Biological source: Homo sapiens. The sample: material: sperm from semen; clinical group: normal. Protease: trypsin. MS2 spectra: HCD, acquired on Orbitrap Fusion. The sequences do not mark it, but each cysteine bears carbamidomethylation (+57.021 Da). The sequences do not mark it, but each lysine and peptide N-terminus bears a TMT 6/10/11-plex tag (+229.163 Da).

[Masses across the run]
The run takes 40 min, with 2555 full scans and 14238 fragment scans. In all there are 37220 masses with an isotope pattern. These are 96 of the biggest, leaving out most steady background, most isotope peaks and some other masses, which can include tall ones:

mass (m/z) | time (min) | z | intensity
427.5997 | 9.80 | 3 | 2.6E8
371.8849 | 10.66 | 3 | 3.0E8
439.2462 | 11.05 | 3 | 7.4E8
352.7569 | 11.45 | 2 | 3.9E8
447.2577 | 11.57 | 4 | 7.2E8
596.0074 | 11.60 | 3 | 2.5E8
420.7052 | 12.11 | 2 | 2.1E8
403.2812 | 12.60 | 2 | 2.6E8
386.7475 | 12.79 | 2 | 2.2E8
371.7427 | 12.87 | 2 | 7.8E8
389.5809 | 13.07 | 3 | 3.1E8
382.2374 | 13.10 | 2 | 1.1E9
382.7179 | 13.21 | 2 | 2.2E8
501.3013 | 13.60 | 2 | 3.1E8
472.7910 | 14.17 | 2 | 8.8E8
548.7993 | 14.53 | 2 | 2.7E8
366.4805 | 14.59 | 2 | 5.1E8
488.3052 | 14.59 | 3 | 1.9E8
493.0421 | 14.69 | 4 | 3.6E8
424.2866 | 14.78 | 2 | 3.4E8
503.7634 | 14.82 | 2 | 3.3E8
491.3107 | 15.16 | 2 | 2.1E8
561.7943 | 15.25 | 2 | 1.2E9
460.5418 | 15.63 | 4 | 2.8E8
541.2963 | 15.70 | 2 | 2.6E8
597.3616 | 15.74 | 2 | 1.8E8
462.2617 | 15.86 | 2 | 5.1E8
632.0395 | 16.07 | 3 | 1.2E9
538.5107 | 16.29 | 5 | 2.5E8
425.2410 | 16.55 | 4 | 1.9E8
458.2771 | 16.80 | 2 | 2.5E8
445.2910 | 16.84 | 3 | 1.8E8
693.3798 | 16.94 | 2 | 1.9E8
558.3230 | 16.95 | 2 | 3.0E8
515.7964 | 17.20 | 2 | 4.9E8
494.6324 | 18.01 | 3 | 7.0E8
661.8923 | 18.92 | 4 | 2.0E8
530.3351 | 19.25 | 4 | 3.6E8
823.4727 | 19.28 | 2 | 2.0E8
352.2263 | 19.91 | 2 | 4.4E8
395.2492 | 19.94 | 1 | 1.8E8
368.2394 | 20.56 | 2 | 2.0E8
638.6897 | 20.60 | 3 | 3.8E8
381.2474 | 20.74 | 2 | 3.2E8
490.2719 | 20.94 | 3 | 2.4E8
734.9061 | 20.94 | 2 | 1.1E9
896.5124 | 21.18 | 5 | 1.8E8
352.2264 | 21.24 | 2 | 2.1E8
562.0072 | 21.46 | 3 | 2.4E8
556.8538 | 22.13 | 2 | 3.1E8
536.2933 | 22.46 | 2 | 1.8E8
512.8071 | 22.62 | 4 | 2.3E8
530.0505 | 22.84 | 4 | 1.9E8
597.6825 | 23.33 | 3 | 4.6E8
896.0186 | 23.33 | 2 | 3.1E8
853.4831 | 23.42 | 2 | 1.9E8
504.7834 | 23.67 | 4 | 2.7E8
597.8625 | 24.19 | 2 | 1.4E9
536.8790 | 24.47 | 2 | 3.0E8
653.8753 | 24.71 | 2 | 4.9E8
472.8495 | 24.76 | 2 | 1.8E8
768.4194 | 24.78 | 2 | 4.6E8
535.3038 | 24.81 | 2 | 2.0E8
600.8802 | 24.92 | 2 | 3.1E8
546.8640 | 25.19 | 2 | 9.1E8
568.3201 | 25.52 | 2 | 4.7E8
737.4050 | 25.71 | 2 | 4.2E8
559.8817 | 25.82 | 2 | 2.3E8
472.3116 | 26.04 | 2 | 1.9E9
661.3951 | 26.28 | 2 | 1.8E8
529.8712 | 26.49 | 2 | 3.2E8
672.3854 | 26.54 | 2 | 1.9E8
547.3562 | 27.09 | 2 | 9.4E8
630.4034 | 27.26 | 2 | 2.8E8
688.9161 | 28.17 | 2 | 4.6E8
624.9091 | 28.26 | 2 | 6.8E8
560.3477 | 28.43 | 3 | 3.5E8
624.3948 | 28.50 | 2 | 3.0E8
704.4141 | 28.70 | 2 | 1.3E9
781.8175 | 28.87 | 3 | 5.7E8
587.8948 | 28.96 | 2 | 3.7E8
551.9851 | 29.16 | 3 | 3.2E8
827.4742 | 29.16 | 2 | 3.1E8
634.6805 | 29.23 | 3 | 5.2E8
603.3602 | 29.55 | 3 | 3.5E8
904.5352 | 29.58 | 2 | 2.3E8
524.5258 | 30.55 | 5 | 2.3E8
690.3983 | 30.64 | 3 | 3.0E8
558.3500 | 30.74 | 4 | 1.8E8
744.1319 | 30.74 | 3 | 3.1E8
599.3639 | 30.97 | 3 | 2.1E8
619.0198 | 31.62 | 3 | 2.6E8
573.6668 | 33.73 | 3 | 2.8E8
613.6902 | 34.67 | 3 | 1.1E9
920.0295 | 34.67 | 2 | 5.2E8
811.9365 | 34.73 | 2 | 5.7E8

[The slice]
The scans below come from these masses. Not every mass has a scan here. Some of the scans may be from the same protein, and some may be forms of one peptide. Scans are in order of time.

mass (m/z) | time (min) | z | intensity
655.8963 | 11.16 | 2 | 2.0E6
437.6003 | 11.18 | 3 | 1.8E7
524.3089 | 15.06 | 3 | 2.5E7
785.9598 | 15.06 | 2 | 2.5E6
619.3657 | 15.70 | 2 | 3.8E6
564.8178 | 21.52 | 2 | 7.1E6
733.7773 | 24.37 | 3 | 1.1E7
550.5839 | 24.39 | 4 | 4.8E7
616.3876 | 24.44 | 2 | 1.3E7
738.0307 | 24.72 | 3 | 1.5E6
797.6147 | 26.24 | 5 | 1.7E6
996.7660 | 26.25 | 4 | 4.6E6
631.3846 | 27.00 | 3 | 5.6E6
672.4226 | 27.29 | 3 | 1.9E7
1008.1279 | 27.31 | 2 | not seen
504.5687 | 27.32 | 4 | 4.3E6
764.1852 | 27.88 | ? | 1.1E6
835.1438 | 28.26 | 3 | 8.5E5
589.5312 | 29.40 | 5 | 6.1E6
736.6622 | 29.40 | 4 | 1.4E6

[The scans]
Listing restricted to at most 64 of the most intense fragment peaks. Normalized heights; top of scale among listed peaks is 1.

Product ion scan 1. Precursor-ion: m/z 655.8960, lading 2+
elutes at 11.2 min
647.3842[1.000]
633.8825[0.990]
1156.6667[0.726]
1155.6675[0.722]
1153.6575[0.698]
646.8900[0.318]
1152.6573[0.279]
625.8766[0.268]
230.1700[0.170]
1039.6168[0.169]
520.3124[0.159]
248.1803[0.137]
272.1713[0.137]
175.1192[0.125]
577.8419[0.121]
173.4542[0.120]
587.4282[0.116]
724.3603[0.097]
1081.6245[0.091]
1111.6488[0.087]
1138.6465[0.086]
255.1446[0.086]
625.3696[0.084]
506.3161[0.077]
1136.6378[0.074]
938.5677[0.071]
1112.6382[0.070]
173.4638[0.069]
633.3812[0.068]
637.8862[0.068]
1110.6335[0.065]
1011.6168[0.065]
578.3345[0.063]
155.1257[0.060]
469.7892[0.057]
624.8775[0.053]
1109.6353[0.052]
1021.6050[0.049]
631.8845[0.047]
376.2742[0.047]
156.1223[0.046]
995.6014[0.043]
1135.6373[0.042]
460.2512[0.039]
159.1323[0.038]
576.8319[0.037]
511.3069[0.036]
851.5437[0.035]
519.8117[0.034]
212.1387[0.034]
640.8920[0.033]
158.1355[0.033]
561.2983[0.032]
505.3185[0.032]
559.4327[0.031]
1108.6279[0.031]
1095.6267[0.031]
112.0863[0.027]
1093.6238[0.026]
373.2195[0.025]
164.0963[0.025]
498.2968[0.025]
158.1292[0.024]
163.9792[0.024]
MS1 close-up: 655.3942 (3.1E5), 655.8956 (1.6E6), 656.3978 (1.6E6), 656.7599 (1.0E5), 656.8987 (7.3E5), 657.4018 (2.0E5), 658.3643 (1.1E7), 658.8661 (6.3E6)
Interpretation: KYTSTPR 0.99
From: Nuclear pore membrane glycoprotein 210-like (NUP210L, Q5VU65)
Fragment assignments:
ion	m/z
p-NH3^2+	647.3842
p-H2O^2+	646.8900
intact tag	230.1700
b5	1039.6168
b5^2+	520.3124
y2	272.1713
y1	175.1192
b1	587.4282
y6	724.3603
y2-NH3	255.1446
b4	938.5677
a5	1011.6168
b4^2+	469.7892
b5-H2O	1021.6050
y4	460.2512
b5-H2O^2+	511.3069
b3	851.5437
y5	561.2983
a1	559.4327
Imm-R-NH3	112.0863
y3	373.2195

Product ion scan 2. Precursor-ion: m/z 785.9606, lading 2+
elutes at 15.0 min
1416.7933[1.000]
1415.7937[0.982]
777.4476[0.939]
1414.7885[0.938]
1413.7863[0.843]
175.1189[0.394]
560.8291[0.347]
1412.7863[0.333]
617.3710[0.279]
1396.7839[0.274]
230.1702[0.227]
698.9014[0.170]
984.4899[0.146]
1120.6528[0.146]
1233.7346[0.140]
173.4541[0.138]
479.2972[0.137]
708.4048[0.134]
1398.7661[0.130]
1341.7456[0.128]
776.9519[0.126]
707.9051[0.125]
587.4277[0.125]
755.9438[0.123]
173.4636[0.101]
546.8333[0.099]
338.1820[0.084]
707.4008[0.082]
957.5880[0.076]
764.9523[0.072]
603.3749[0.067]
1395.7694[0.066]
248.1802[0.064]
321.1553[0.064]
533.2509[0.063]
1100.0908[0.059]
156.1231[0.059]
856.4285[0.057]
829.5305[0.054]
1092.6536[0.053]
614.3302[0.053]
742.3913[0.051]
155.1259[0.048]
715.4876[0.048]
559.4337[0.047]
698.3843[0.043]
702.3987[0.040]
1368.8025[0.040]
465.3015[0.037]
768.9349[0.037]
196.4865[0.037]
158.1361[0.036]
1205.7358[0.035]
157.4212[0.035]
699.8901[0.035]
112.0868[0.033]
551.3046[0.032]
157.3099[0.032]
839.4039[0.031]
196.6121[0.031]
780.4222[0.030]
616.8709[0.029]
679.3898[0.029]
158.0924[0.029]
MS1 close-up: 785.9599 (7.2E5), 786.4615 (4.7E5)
Interpretation: KQNQYIYR 0.99
From: Nuclear pore membrane glycoprotein 210-like (NUP210L, Q5VU65)
Fragment assignments:
ion	m/z
p-NH3^2+	777.4476
y1	175.1189
b5^2+	560.8291
b6^2+	617.3710
intact tag	230.1702
b7^2+	698.9014
y7	984.4899
b5	1120.6528
b6	1233.7346
b4^2+	479.2972
p-H2O^2+	776.9519
b1	587.4277
y2	338.1820
b4	957.5880
y2-NH3	321.1553
y6	856.4285
b3	829.5305
a5	1092.6536
y4	614.3302
y5	742.3913
b2	715.4876
a1	559.4337
a6	1205.7358
Imm-R-NH3	112.0868
y6-NH3	839.4039
y1-NH3	158.0924

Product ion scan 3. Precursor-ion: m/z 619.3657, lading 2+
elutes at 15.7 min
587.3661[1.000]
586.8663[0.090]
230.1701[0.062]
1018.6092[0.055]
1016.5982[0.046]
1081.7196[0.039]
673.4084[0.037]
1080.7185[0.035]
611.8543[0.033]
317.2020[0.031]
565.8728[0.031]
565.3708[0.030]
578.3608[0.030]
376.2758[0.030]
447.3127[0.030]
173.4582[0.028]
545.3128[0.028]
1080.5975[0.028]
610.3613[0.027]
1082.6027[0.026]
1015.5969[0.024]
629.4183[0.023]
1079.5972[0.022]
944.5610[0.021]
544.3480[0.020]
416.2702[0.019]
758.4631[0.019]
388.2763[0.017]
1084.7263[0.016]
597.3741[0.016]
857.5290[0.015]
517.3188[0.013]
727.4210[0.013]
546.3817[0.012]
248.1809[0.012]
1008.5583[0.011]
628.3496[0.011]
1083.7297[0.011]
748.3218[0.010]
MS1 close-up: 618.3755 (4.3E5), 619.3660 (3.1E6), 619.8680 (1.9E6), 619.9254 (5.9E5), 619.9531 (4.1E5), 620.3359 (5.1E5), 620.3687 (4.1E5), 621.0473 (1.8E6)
Interpretation: SVEM[+15.9949]VAK 0.90
From: Nuclear pore membrane glycoprotein 210-like (NUP210L, Q5VU65)
Fragment assignments:
ion	m/z
p-CH4SO^2+	587.3661
intact tag	230.1701
b1	317.2020
y1	376.2758
y2	447.3127
b3	545.3128
p-H2O^2+	610.3613
y4-CH4SO	629.4183
b2	416.2702
y5-CH4SO	758.4631
a2	388.2763
y6-CH4SO	857.5290
a3	517.3188
b5-CH4SO	727.4210
y3	546.3817
b4-CH4SO	628.3496

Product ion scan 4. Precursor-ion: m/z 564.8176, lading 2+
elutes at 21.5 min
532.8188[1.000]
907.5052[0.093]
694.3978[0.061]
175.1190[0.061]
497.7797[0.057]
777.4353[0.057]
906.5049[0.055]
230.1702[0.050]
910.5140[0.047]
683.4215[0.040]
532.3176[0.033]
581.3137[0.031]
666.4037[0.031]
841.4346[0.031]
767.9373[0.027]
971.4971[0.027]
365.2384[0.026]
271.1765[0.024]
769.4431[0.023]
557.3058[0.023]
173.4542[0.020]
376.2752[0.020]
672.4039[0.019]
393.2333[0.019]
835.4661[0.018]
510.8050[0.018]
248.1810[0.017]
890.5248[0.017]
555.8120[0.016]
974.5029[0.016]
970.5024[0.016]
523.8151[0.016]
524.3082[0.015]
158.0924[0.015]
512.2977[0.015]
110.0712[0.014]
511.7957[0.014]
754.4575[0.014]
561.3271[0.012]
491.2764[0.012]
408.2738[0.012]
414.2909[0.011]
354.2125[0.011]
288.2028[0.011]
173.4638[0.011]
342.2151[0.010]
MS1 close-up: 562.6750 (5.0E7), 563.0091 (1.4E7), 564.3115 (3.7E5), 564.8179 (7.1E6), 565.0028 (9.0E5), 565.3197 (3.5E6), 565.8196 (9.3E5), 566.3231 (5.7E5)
Interpretation: YTSLM[+15.9949]LR 0.90
From: WD repeat-containing protein 1 (WDR1, O75083)
Fragment assignments:
ion	m/z
p-CH4SO^2+	532.8188
b4	694.3978
y1	175.1190
b5-CH4SO	777.4353
intact tag	230.1702
b3	581.3137
a4	666.4037
b5	841.4346
a1	365.2384
y2-NH3	271.1765
y6-CH4SO	672.4039
b1	393.2333
b6-CH4SO	890.5248
p-H2O^2+	555.8120
y1-NH3	158.0924
y2	288.2028

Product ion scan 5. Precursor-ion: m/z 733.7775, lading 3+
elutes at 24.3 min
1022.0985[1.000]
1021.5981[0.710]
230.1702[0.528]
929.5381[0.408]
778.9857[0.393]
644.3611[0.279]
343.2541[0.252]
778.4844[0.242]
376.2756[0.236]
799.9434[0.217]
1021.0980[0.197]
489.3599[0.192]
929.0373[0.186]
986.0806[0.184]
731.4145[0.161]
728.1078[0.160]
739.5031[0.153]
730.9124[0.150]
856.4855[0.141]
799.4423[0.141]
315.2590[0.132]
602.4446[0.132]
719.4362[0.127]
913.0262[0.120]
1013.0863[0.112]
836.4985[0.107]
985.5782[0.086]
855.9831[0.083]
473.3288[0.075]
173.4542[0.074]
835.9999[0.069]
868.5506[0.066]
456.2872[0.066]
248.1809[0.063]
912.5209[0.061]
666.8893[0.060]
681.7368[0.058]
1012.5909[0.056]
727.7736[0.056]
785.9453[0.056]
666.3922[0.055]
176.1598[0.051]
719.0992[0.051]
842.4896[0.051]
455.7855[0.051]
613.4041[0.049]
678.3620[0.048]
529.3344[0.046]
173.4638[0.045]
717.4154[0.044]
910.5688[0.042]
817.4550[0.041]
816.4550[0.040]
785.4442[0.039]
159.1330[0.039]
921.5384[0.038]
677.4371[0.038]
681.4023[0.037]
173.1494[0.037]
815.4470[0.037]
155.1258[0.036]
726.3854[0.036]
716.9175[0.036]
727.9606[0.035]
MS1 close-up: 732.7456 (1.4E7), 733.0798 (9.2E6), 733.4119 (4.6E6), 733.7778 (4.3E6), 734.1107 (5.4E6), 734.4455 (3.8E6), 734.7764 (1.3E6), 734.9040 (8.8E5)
Interpretation: IWDTTQKEHLLK 0.99
From: WD repeat-containing protein 1 (WDR1, O75083)
Fragment assignments:
ion	m/z
intact tag	230.1702
y11^2+ isotope	929.5381
y9^2+ isotope	778.9857
b3	644.3611
b1	343.2541
y9^2+	778.4844
y1	376.2756
b9^2+ isotope	799.9434
y2	489.3599
y11^2+	929.0373
b8^2+ isotope	731.4145
p-NH3^3+	728.1078
y4	739.5031
b8^2+	730.9124
b10^2+ isotope	856.4855
b9^2+	799.4423
a1	315.2590
y3	602.4446
b11^2+ isotope	913.0262
y10^2+ isotope	836.4985
b10^2+	855.9831
y10^2+	835.9999
y5	868.5506
b11^2+	912.5209
b7^2+ isotope	666.8893
p-H2O^3+	727.7736
b7^2+	666.3922
y6^2+	613.4041
b2	529.3344
y7^2+	677.4371
y8^2+	727.9606

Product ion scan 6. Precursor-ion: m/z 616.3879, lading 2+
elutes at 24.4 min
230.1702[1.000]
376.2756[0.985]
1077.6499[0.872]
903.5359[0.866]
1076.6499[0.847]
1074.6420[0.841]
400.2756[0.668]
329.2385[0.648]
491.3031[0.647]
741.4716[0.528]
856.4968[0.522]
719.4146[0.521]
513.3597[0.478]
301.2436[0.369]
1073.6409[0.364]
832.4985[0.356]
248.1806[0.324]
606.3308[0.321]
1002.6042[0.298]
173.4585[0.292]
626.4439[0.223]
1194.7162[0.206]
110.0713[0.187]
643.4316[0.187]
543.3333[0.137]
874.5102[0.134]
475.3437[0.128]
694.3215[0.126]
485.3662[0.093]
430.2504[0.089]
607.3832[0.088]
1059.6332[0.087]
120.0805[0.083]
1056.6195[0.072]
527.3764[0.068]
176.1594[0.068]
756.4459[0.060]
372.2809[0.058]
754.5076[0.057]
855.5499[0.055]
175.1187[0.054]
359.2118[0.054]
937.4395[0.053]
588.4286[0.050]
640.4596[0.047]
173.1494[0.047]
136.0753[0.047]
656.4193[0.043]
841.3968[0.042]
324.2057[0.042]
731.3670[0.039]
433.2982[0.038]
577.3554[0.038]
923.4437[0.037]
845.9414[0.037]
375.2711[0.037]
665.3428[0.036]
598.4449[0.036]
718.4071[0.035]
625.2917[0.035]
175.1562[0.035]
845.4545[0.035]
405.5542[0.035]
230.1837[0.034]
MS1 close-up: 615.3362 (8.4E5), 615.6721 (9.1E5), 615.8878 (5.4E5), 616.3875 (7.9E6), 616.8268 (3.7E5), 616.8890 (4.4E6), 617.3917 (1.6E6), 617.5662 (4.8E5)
Interpretation: VAILDDK 0.99
From: Nuclear pore membrane glycoprotein 210-like (NUP210L, Q5VU65)
Fragment assignments:
ion	m/z
intact tag	230.1702
y1	376.2756
y6	903.5359
b2	400.2756
b1	329.2385
y2	491.3031
b5	741.4716
b6	856.4968
y4	719.4146
b3	513.3597
a1	301.2436
y5	832.4985
y3	606.3308
b4	626.4439
a3	485.3662
p-H2O^2+	607.3832
a2	372.2809
a4	598.4449

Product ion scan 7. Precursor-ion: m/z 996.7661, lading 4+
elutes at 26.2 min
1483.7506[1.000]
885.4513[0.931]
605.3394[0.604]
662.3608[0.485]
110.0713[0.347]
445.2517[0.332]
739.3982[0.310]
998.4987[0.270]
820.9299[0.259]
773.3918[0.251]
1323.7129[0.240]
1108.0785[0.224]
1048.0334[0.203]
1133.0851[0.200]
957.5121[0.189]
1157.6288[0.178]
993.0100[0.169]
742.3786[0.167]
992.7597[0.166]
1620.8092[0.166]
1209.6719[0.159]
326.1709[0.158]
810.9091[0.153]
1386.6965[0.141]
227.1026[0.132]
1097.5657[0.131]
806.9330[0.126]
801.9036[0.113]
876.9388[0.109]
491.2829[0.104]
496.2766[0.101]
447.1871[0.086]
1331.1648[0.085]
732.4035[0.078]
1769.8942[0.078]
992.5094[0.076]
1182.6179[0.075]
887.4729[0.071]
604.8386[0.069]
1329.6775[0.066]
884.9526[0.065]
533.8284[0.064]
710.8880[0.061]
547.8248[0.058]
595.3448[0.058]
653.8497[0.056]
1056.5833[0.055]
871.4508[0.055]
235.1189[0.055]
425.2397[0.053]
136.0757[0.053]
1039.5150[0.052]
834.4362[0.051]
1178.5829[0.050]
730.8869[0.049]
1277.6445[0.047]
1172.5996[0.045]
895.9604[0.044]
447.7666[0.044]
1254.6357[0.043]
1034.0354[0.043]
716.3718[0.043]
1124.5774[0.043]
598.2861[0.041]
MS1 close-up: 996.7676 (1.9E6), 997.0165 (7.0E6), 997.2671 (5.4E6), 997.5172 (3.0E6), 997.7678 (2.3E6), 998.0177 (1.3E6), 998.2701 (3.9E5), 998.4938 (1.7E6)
Interpretation: KCFSIDNPGYEPEVVAVHPGGDTVAIGGVDGNVR 0.99
From: WD repeat-containing protein 1 (WDR1, O75083)
Fragment assignments:
ion	m/z
y16	1483.7506
b11^2+	885.4513
b6^2+	605.3394
b7^2+	662.3608
Imm-H	110.0713
y4	445.2517
b9^2+	739.3982
b13^2+	998.4987
b10^2+	820.9299
y8	773.3918
b7	1323.7129
y23^2+	1108.0785
b14^2+	1048.0334
b16^2+	1133.0851
y10	957.5121
y12	1157.6288
p-NH3^4+ 2nd isotope	993.0100
y16^2+	742.3786
p-NH3^4+ isotope	992.7597
y17	1620.8092
b6	1209.6719
int PEV	326.1709
y17^2+	810.9091
y15	1386.6965
int EP	227.1026
b15^2+	1097.5657
y17-H2O^2+	801.9036
b11-NH3^2+	876.9388
b4^2+	491.2829
int PEVVA	496.2766
int PGYE	447.1871
y27^2+	1331.1648
b11	1769.8942
p-NH3^4+	992.5094
b17^2+	1182.6179
y14	1329.6775
b8^2+	710.8880
b5^2+	547.8248
int PEVVAV	595.3448
b7-NH3^2+	653.8497
y11	1056.5833
int HP	235.1189
int PEVV	425.2397
Imm-Y	136.0757
b14-NH3^2+	1039.5150
b18^3+	834.4362
b9-NH3^2+	730.8869
y24^2+	1172.5996
y19^2+	895.9604
b3^2+	447.7666
y13-H2O	1254.6357
y7	716.3718
b16-NH3^2+	1124.5774

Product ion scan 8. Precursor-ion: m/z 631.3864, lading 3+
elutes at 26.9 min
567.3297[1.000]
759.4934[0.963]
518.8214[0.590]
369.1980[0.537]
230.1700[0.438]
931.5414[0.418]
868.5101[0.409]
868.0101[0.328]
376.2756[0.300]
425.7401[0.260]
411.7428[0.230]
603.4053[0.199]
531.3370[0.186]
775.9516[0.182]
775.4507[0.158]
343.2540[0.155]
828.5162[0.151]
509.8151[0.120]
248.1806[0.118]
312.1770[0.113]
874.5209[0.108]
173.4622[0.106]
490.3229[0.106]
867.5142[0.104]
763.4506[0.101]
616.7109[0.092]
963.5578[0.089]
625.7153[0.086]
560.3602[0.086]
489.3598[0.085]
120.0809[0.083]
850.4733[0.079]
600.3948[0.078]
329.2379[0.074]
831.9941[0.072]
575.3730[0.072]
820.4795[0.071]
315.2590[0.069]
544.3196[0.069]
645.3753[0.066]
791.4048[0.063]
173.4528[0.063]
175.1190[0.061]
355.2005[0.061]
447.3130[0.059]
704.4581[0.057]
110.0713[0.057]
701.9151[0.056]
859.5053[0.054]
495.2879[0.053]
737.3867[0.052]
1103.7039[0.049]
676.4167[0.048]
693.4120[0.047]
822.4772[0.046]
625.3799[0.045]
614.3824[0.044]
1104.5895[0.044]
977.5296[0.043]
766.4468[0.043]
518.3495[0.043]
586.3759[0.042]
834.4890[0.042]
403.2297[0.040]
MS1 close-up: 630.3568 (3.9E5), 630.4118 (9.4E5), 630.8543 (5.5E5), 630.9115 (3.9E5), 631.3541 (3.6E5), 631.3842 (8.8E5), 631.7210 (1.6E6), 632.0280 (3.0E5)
Interpretation: LFITTGRN[+0.9840]GVNLK 0.99
From: Nuclear pore membrane glycoprotein 210-like (NUP210L, Q5VU65)
Fragment assignments:
ion	m/z
b8^2+	567.3297
y5	759.4934
intact tag	230.1700
y1	376.2756
b3	603.4053
y12^2+ isotope	775.9516
y12^2+	775.4507
b1	343.2540
b7^2+	509.8151
y6	874.5209
b2	490.3229
p-H2O^3+ isotope	625.7153
y2	489.3598
Imm-F	120.0809
a1	315.2590
y8^2+	544.3196
b10^2+	645.3753
b4	704.4581
y11^2+	701.9151
p-H2O^3+	625.3799
y12-H2O^2+	766.4468
y3-NH3	586.3759

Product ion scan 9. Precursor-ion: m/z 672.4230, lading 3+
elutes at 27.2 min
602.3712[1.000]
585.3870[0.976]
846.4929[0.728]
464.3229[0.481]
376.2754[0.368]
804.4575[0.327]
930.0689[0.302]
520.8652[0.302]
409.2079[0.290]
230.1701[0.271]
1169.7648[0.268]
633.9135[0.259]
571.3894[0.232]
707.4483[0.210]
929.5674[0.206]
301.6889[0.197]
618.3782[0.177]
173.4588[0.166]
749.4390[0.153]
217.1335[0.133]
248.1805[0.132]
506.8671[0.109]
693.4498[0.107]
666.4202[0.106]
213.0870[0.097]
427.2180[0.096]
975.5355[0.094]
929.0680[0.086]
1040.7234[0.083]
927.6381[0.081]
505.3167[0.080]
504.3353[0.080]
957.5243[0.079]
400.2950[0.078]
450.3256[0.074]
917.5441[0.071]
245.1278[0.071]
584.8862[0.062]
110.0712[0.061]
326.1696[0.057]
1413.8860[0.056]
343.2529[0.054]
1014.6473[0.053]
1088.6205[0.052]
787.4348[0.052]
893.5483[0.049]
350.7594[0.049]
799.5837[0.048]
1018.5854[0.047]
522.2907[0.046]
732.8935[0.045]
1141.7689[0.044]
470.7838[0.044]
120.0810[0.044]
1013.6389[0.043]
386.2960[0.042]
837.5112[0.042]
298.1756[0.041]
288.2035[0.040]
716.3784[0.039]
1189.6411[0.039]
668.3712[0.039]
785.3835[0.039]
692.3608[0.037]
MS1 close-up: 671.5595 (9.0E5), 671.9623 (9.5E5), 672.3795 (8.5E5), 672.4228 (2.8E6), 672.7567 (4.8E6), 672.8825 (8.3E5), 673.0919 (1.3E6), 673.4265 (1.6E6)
Interpretation: LKVQLEPFPEK 0.99
From: Deoxyguanosine kinase, mitochondrial (DGUOK, Q16854)
Fragment assignments:
ion	m/z
y3	602.3712
b6^2+	585.3870
y5	846.4929
b4^2+	464.3229
y1	376.2754
b5^2+	520.8652
intact tag	230.1701
b6	1169.7648
b7^2+	633.9135
b8^2+	707.4483
y3^2+	301.6889
y4	749.4390
int PF-CO	217.1335
p-H2O^3+	666.4202
y6	975.5355
b5	1040.7234
b4	927.6381
y2	505.3167
y6-H2O	957.5243
b3^2+	400.2950
int PF	245.1278
b8	1413.8860
b1	343.2529
y7	1088.6205
b2^2+	350.7594
b3	799.5837
a6	1141.7689
Imm-F	120.0810

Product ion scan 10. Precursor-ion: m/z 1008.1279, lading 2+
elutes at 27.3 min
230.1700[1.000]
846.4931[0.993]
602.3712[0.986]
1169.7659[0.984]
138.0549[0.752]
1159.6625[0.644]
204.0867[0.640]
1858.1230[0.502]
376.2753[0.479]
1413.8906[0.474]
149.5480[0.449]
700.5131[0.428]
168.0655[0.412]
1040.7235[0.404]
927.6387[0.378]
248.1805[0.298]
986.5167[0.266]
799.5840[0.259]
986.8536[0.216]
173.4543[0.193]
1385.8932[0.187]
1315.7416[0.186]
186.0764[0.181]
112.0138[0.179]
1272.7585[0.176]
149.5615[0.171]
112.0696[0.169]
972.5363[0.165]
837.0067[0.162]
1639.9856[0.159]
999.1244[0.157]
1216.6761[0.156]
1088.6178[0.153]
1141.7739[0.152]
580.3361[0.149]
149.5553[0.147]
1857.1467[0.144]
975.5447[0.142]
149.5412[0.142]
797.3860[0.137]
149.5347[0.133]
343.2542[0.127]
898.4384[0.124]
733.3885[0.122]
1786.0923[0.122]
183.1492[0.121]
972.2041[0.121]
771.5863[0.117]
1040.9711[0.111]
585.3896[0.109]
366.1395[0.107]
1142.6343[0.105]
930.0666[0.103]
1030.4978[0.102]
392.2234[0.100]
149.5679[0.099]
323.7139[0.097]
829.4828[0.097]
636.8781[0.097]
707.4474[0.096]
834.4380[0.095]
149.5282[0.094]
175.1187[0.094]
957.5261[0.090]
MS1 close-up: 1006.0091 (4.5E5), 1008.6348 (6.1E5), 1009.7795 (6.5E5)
The same neutral mass as scan 9, in a different charge state and at about the same time. Recurring here: that scan's b6, b6^2+, b8, b8^2+, y1, y3, y5 and y7.
Interpretation: LKVQLEPFPEK 0.99
From: Deoxyguanosine kinase, mitochondrial (DGUOK, Q16854)
Fragment assignments:
ion	m/z
intact tag	230.1700
y5	846.4931
y3	602.3712
b6	1169.7659
y1	376.2753
b8	1413.8906
b2	700.5131
b5	1040.7235
b4	927.6387
b3	799.5840
a8	1385.8932
y9	1315.7416
y10^2+	837.0067
b10	1639.9856
p-H2O^2+	999.1244
y8	1216.6761
y7	1088.6178
a6	1141.7739
b1	343.2542
a3	771.5863
b6^2+	585.3896
b8^2+	707.4474
y6-H2O	957.5261

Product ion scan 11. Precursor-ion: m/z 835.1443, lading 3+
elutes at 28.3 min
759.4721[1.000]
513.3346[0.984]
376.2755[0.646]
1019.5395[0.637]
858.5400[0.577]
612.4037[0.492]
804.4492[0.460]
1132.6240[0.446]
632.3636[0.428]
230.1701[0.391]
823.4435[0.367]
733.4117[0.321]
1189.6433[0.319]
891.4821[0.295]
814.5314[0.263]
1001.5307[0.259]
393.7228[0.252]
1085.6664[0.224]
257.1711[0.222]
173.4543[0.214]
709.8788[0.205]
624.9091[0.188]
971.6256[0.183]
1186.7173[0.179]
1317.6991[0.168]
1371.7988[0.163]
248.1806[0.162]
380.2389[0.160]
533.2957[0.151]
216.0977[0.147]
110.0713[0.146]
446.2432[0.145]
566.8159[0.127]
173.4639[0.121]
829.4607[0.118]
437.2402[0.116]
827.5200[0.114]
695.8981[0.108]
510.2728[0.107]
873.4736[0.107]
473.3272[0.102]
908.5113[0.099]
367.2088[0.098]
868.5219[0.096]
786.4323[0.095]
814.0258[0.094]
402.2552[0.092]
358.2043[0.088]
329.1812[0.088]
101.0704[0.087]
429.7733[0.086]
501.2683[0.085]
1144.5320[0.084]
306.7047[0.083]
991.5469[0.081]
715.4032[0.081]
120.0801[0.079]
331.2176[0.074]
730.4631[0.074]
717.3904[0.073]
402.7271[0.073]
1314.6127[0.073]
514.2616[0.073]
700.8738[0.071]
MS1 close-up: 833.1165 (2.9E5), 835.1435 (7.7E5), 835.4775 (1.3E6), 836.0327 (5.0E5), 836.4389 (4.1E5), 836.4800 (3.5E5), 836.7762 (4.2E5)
Interpretation: TAMVTASQLGQTNLVFVHK 0.99
From: Nuclear pore membrane glycoprotein 210-like (NUP210L, Q5VU65)
Fragment assignments:
ion	m/z
y4	759.4721
y2	513.3346
y1	376.2755
b8	1019.5395
y5	858.5400
y3	612.4037
b6	804.4492
b9	1132.6240
b4	632.3636
intact tag	230.1701
b5	733.4117
b10	1189.6433
b7	891.4821
b8-H2O	1001.5307
y7	1085.6664
y2^2+	257.1711
y6	971.6256
y8	1186.7173
b11	1317.6991
y10	1371.7988
y4^2+	380.2389
b3	533.2957
int SQ	216.0977
Imm-H	110.0713
p-NH3^3+	829.4607
b7-H2O	873.4736
b6-H2O	786.4323
b2	402.2552
int SQL	329.1812
Imm-Q	101.0704
y5^2+	429.7733
y3^2+	306.7047
a8	991.5469
b5-H2O	715.4032
Imm-F	120.0801
b1	331.2176

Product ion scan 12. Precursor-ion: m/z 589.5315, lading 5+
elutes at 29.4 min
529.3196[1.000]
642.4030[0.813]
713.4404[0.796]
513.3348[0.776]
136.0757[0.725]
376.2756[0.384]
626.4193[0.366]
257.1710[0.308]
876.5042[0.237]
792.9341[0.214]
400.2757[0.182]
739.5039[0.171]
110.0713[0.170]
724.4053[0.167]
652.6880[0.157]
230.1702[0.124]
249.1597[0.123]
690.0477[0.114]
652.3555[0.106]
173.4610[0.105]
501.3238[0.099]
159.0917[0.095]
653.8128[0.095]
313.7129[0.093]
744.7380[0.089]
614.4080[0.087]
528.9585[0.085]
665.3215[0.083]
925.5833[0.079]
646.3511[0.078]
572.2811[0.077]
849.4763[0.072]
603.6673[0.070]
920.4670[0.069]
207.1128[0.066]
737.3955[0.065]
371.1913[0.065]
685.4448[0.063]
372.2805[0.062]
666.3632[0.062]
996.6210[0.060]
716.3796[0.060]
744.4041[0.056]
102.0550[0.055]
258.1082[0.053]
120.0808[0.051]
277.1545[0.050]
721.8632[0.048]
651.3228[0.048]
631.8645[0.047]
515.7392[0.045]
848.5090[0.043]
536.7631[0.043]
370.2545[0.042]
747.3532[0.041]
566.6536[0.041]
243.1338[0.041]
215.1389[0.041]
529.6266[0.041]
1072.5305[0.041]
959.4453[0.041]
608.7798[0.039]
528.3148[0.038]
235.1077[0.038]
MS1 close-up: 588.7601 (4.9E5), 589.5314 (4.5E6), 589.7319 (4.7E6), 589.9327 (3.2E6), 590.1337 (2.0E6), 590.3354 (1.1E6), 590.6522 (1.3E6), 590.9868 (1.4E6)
Interpretation: GIELAYLEQLHGQHEAWLIHK 0.99
From: Deoxyguanosine kinase, mitochondrial (DGUOK, Q16854)
Fragment assignments:
ion	m/z
b3	529.3196
b4	642.4030
b5	713.4404
y2	513.3348
Imm-Y	136.0757
y1	376.2756
y3	626.4193
y2^2+	257.1710
b6	876.5042
y11^2+	792.9341
b2	400.2757
y4	739.5039
Imm-H	110.0713
y10^2+	724.4053
y14^3+ isotope	652.6880
intact tag	230.1702
int YL-CO	249.1597
y15^3+	690.0477
y14^3+	652.3555
a3	501.3238
Imm-W	159.0917
y3^2+	313.7129
y16^3+ isotope	744.7380
a4	614.4080
y11^3+	528.9585
y5	925.5833
y12^2+	849.4763
int AY-CO	207.1128
int LEQ	371.1913
a5	685.4448
a2	372.2805
y6	996.6210
y16^3+	744.4041
Imm-E	102.0550
int EQ	258.1082
int YL	277.1545
y8^2+	631.8645
a6	848.5090
y4^2+	370.2545
y12^3+	566.6536
int IE	243.1338
int IE-CO	215.1389
int AY	235.1077

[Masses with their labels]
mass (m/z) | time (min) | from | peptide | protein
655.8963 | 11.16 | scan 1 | KYTSTPR | NUP210L
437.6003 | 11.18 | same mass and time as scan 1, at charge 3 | KYTSTPR | NUP210L
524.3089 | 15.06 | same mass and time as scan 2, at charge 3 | KQNQYIYR | NUP210L
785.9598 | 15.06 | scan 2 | KQNQYIYR | NUP210L
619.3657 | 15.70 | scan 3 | SVEM[+15.9949]VAK | NUP210L
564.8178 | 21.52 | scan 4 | YTSLM[+15.9949]LR | WDR1
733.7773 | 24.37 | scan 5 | IWDTTQKEHLLK | WDR1
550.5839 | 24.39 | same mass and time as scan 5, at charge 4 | IWDTTQKEHLLK | WDR1
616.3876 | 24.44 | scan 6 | VAILDDK | NUP210L
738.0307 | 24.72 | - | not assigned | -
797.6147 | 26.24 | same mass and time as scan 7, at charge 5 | KCFSIDNPGYEPEVVAVHPGGDTVAIGGVDGNVR | WDR1
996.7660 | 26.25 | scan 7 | KCFSIDNPGYEPEVVAVHPGGDTVAIGGVDGNVR | WDR1
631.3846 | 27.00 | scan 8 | LFITTGRN[+0.9840]GVNLK | NUP210L
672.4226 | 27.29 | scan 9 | LKVQLEPFPEK | DGUOK
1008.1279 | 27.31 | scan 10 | LKVQLEPFPEK | DGUOK
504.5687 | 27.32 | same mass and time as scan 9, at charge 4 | LKVQLEPFPEK | DGUOK
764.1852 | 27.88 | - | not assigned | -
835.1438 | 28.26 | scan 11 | TAMVTASQLGQTNLVFVHK | NUP210L
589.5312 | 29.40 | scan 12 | GIELAYLEQLHGQHEAWLIHK | DGUOK
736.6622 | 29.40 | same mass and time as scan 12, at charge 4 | GIELAYLEQLHGQHEAWLIHK | DGUOK

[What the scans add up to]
- Scans 1, 2, 3, 6, 8 and 11: 6 peptides of Nuclear pore membrane glycoprotein 210-like (NUP210L, Q5VU65). These scans cover residues 311-336, 713-720, 835-841, 1071-1077 and 1581-1593 of its 1888 residues.
- Scans 4, 5 and 7: 3 peptides of WD repeat-containing protein 1 (WDR1, O75083). These scans cover residues 84-95, 390-396 and 437-470 of its 606 residues.
- Scans 9, 10 and 12: 2 peptides of Deoxyguanosine kinase, mitochondrial (DGUOK, Q16854). These scans cover residues 119-129 and 213-233 of its 277 residues.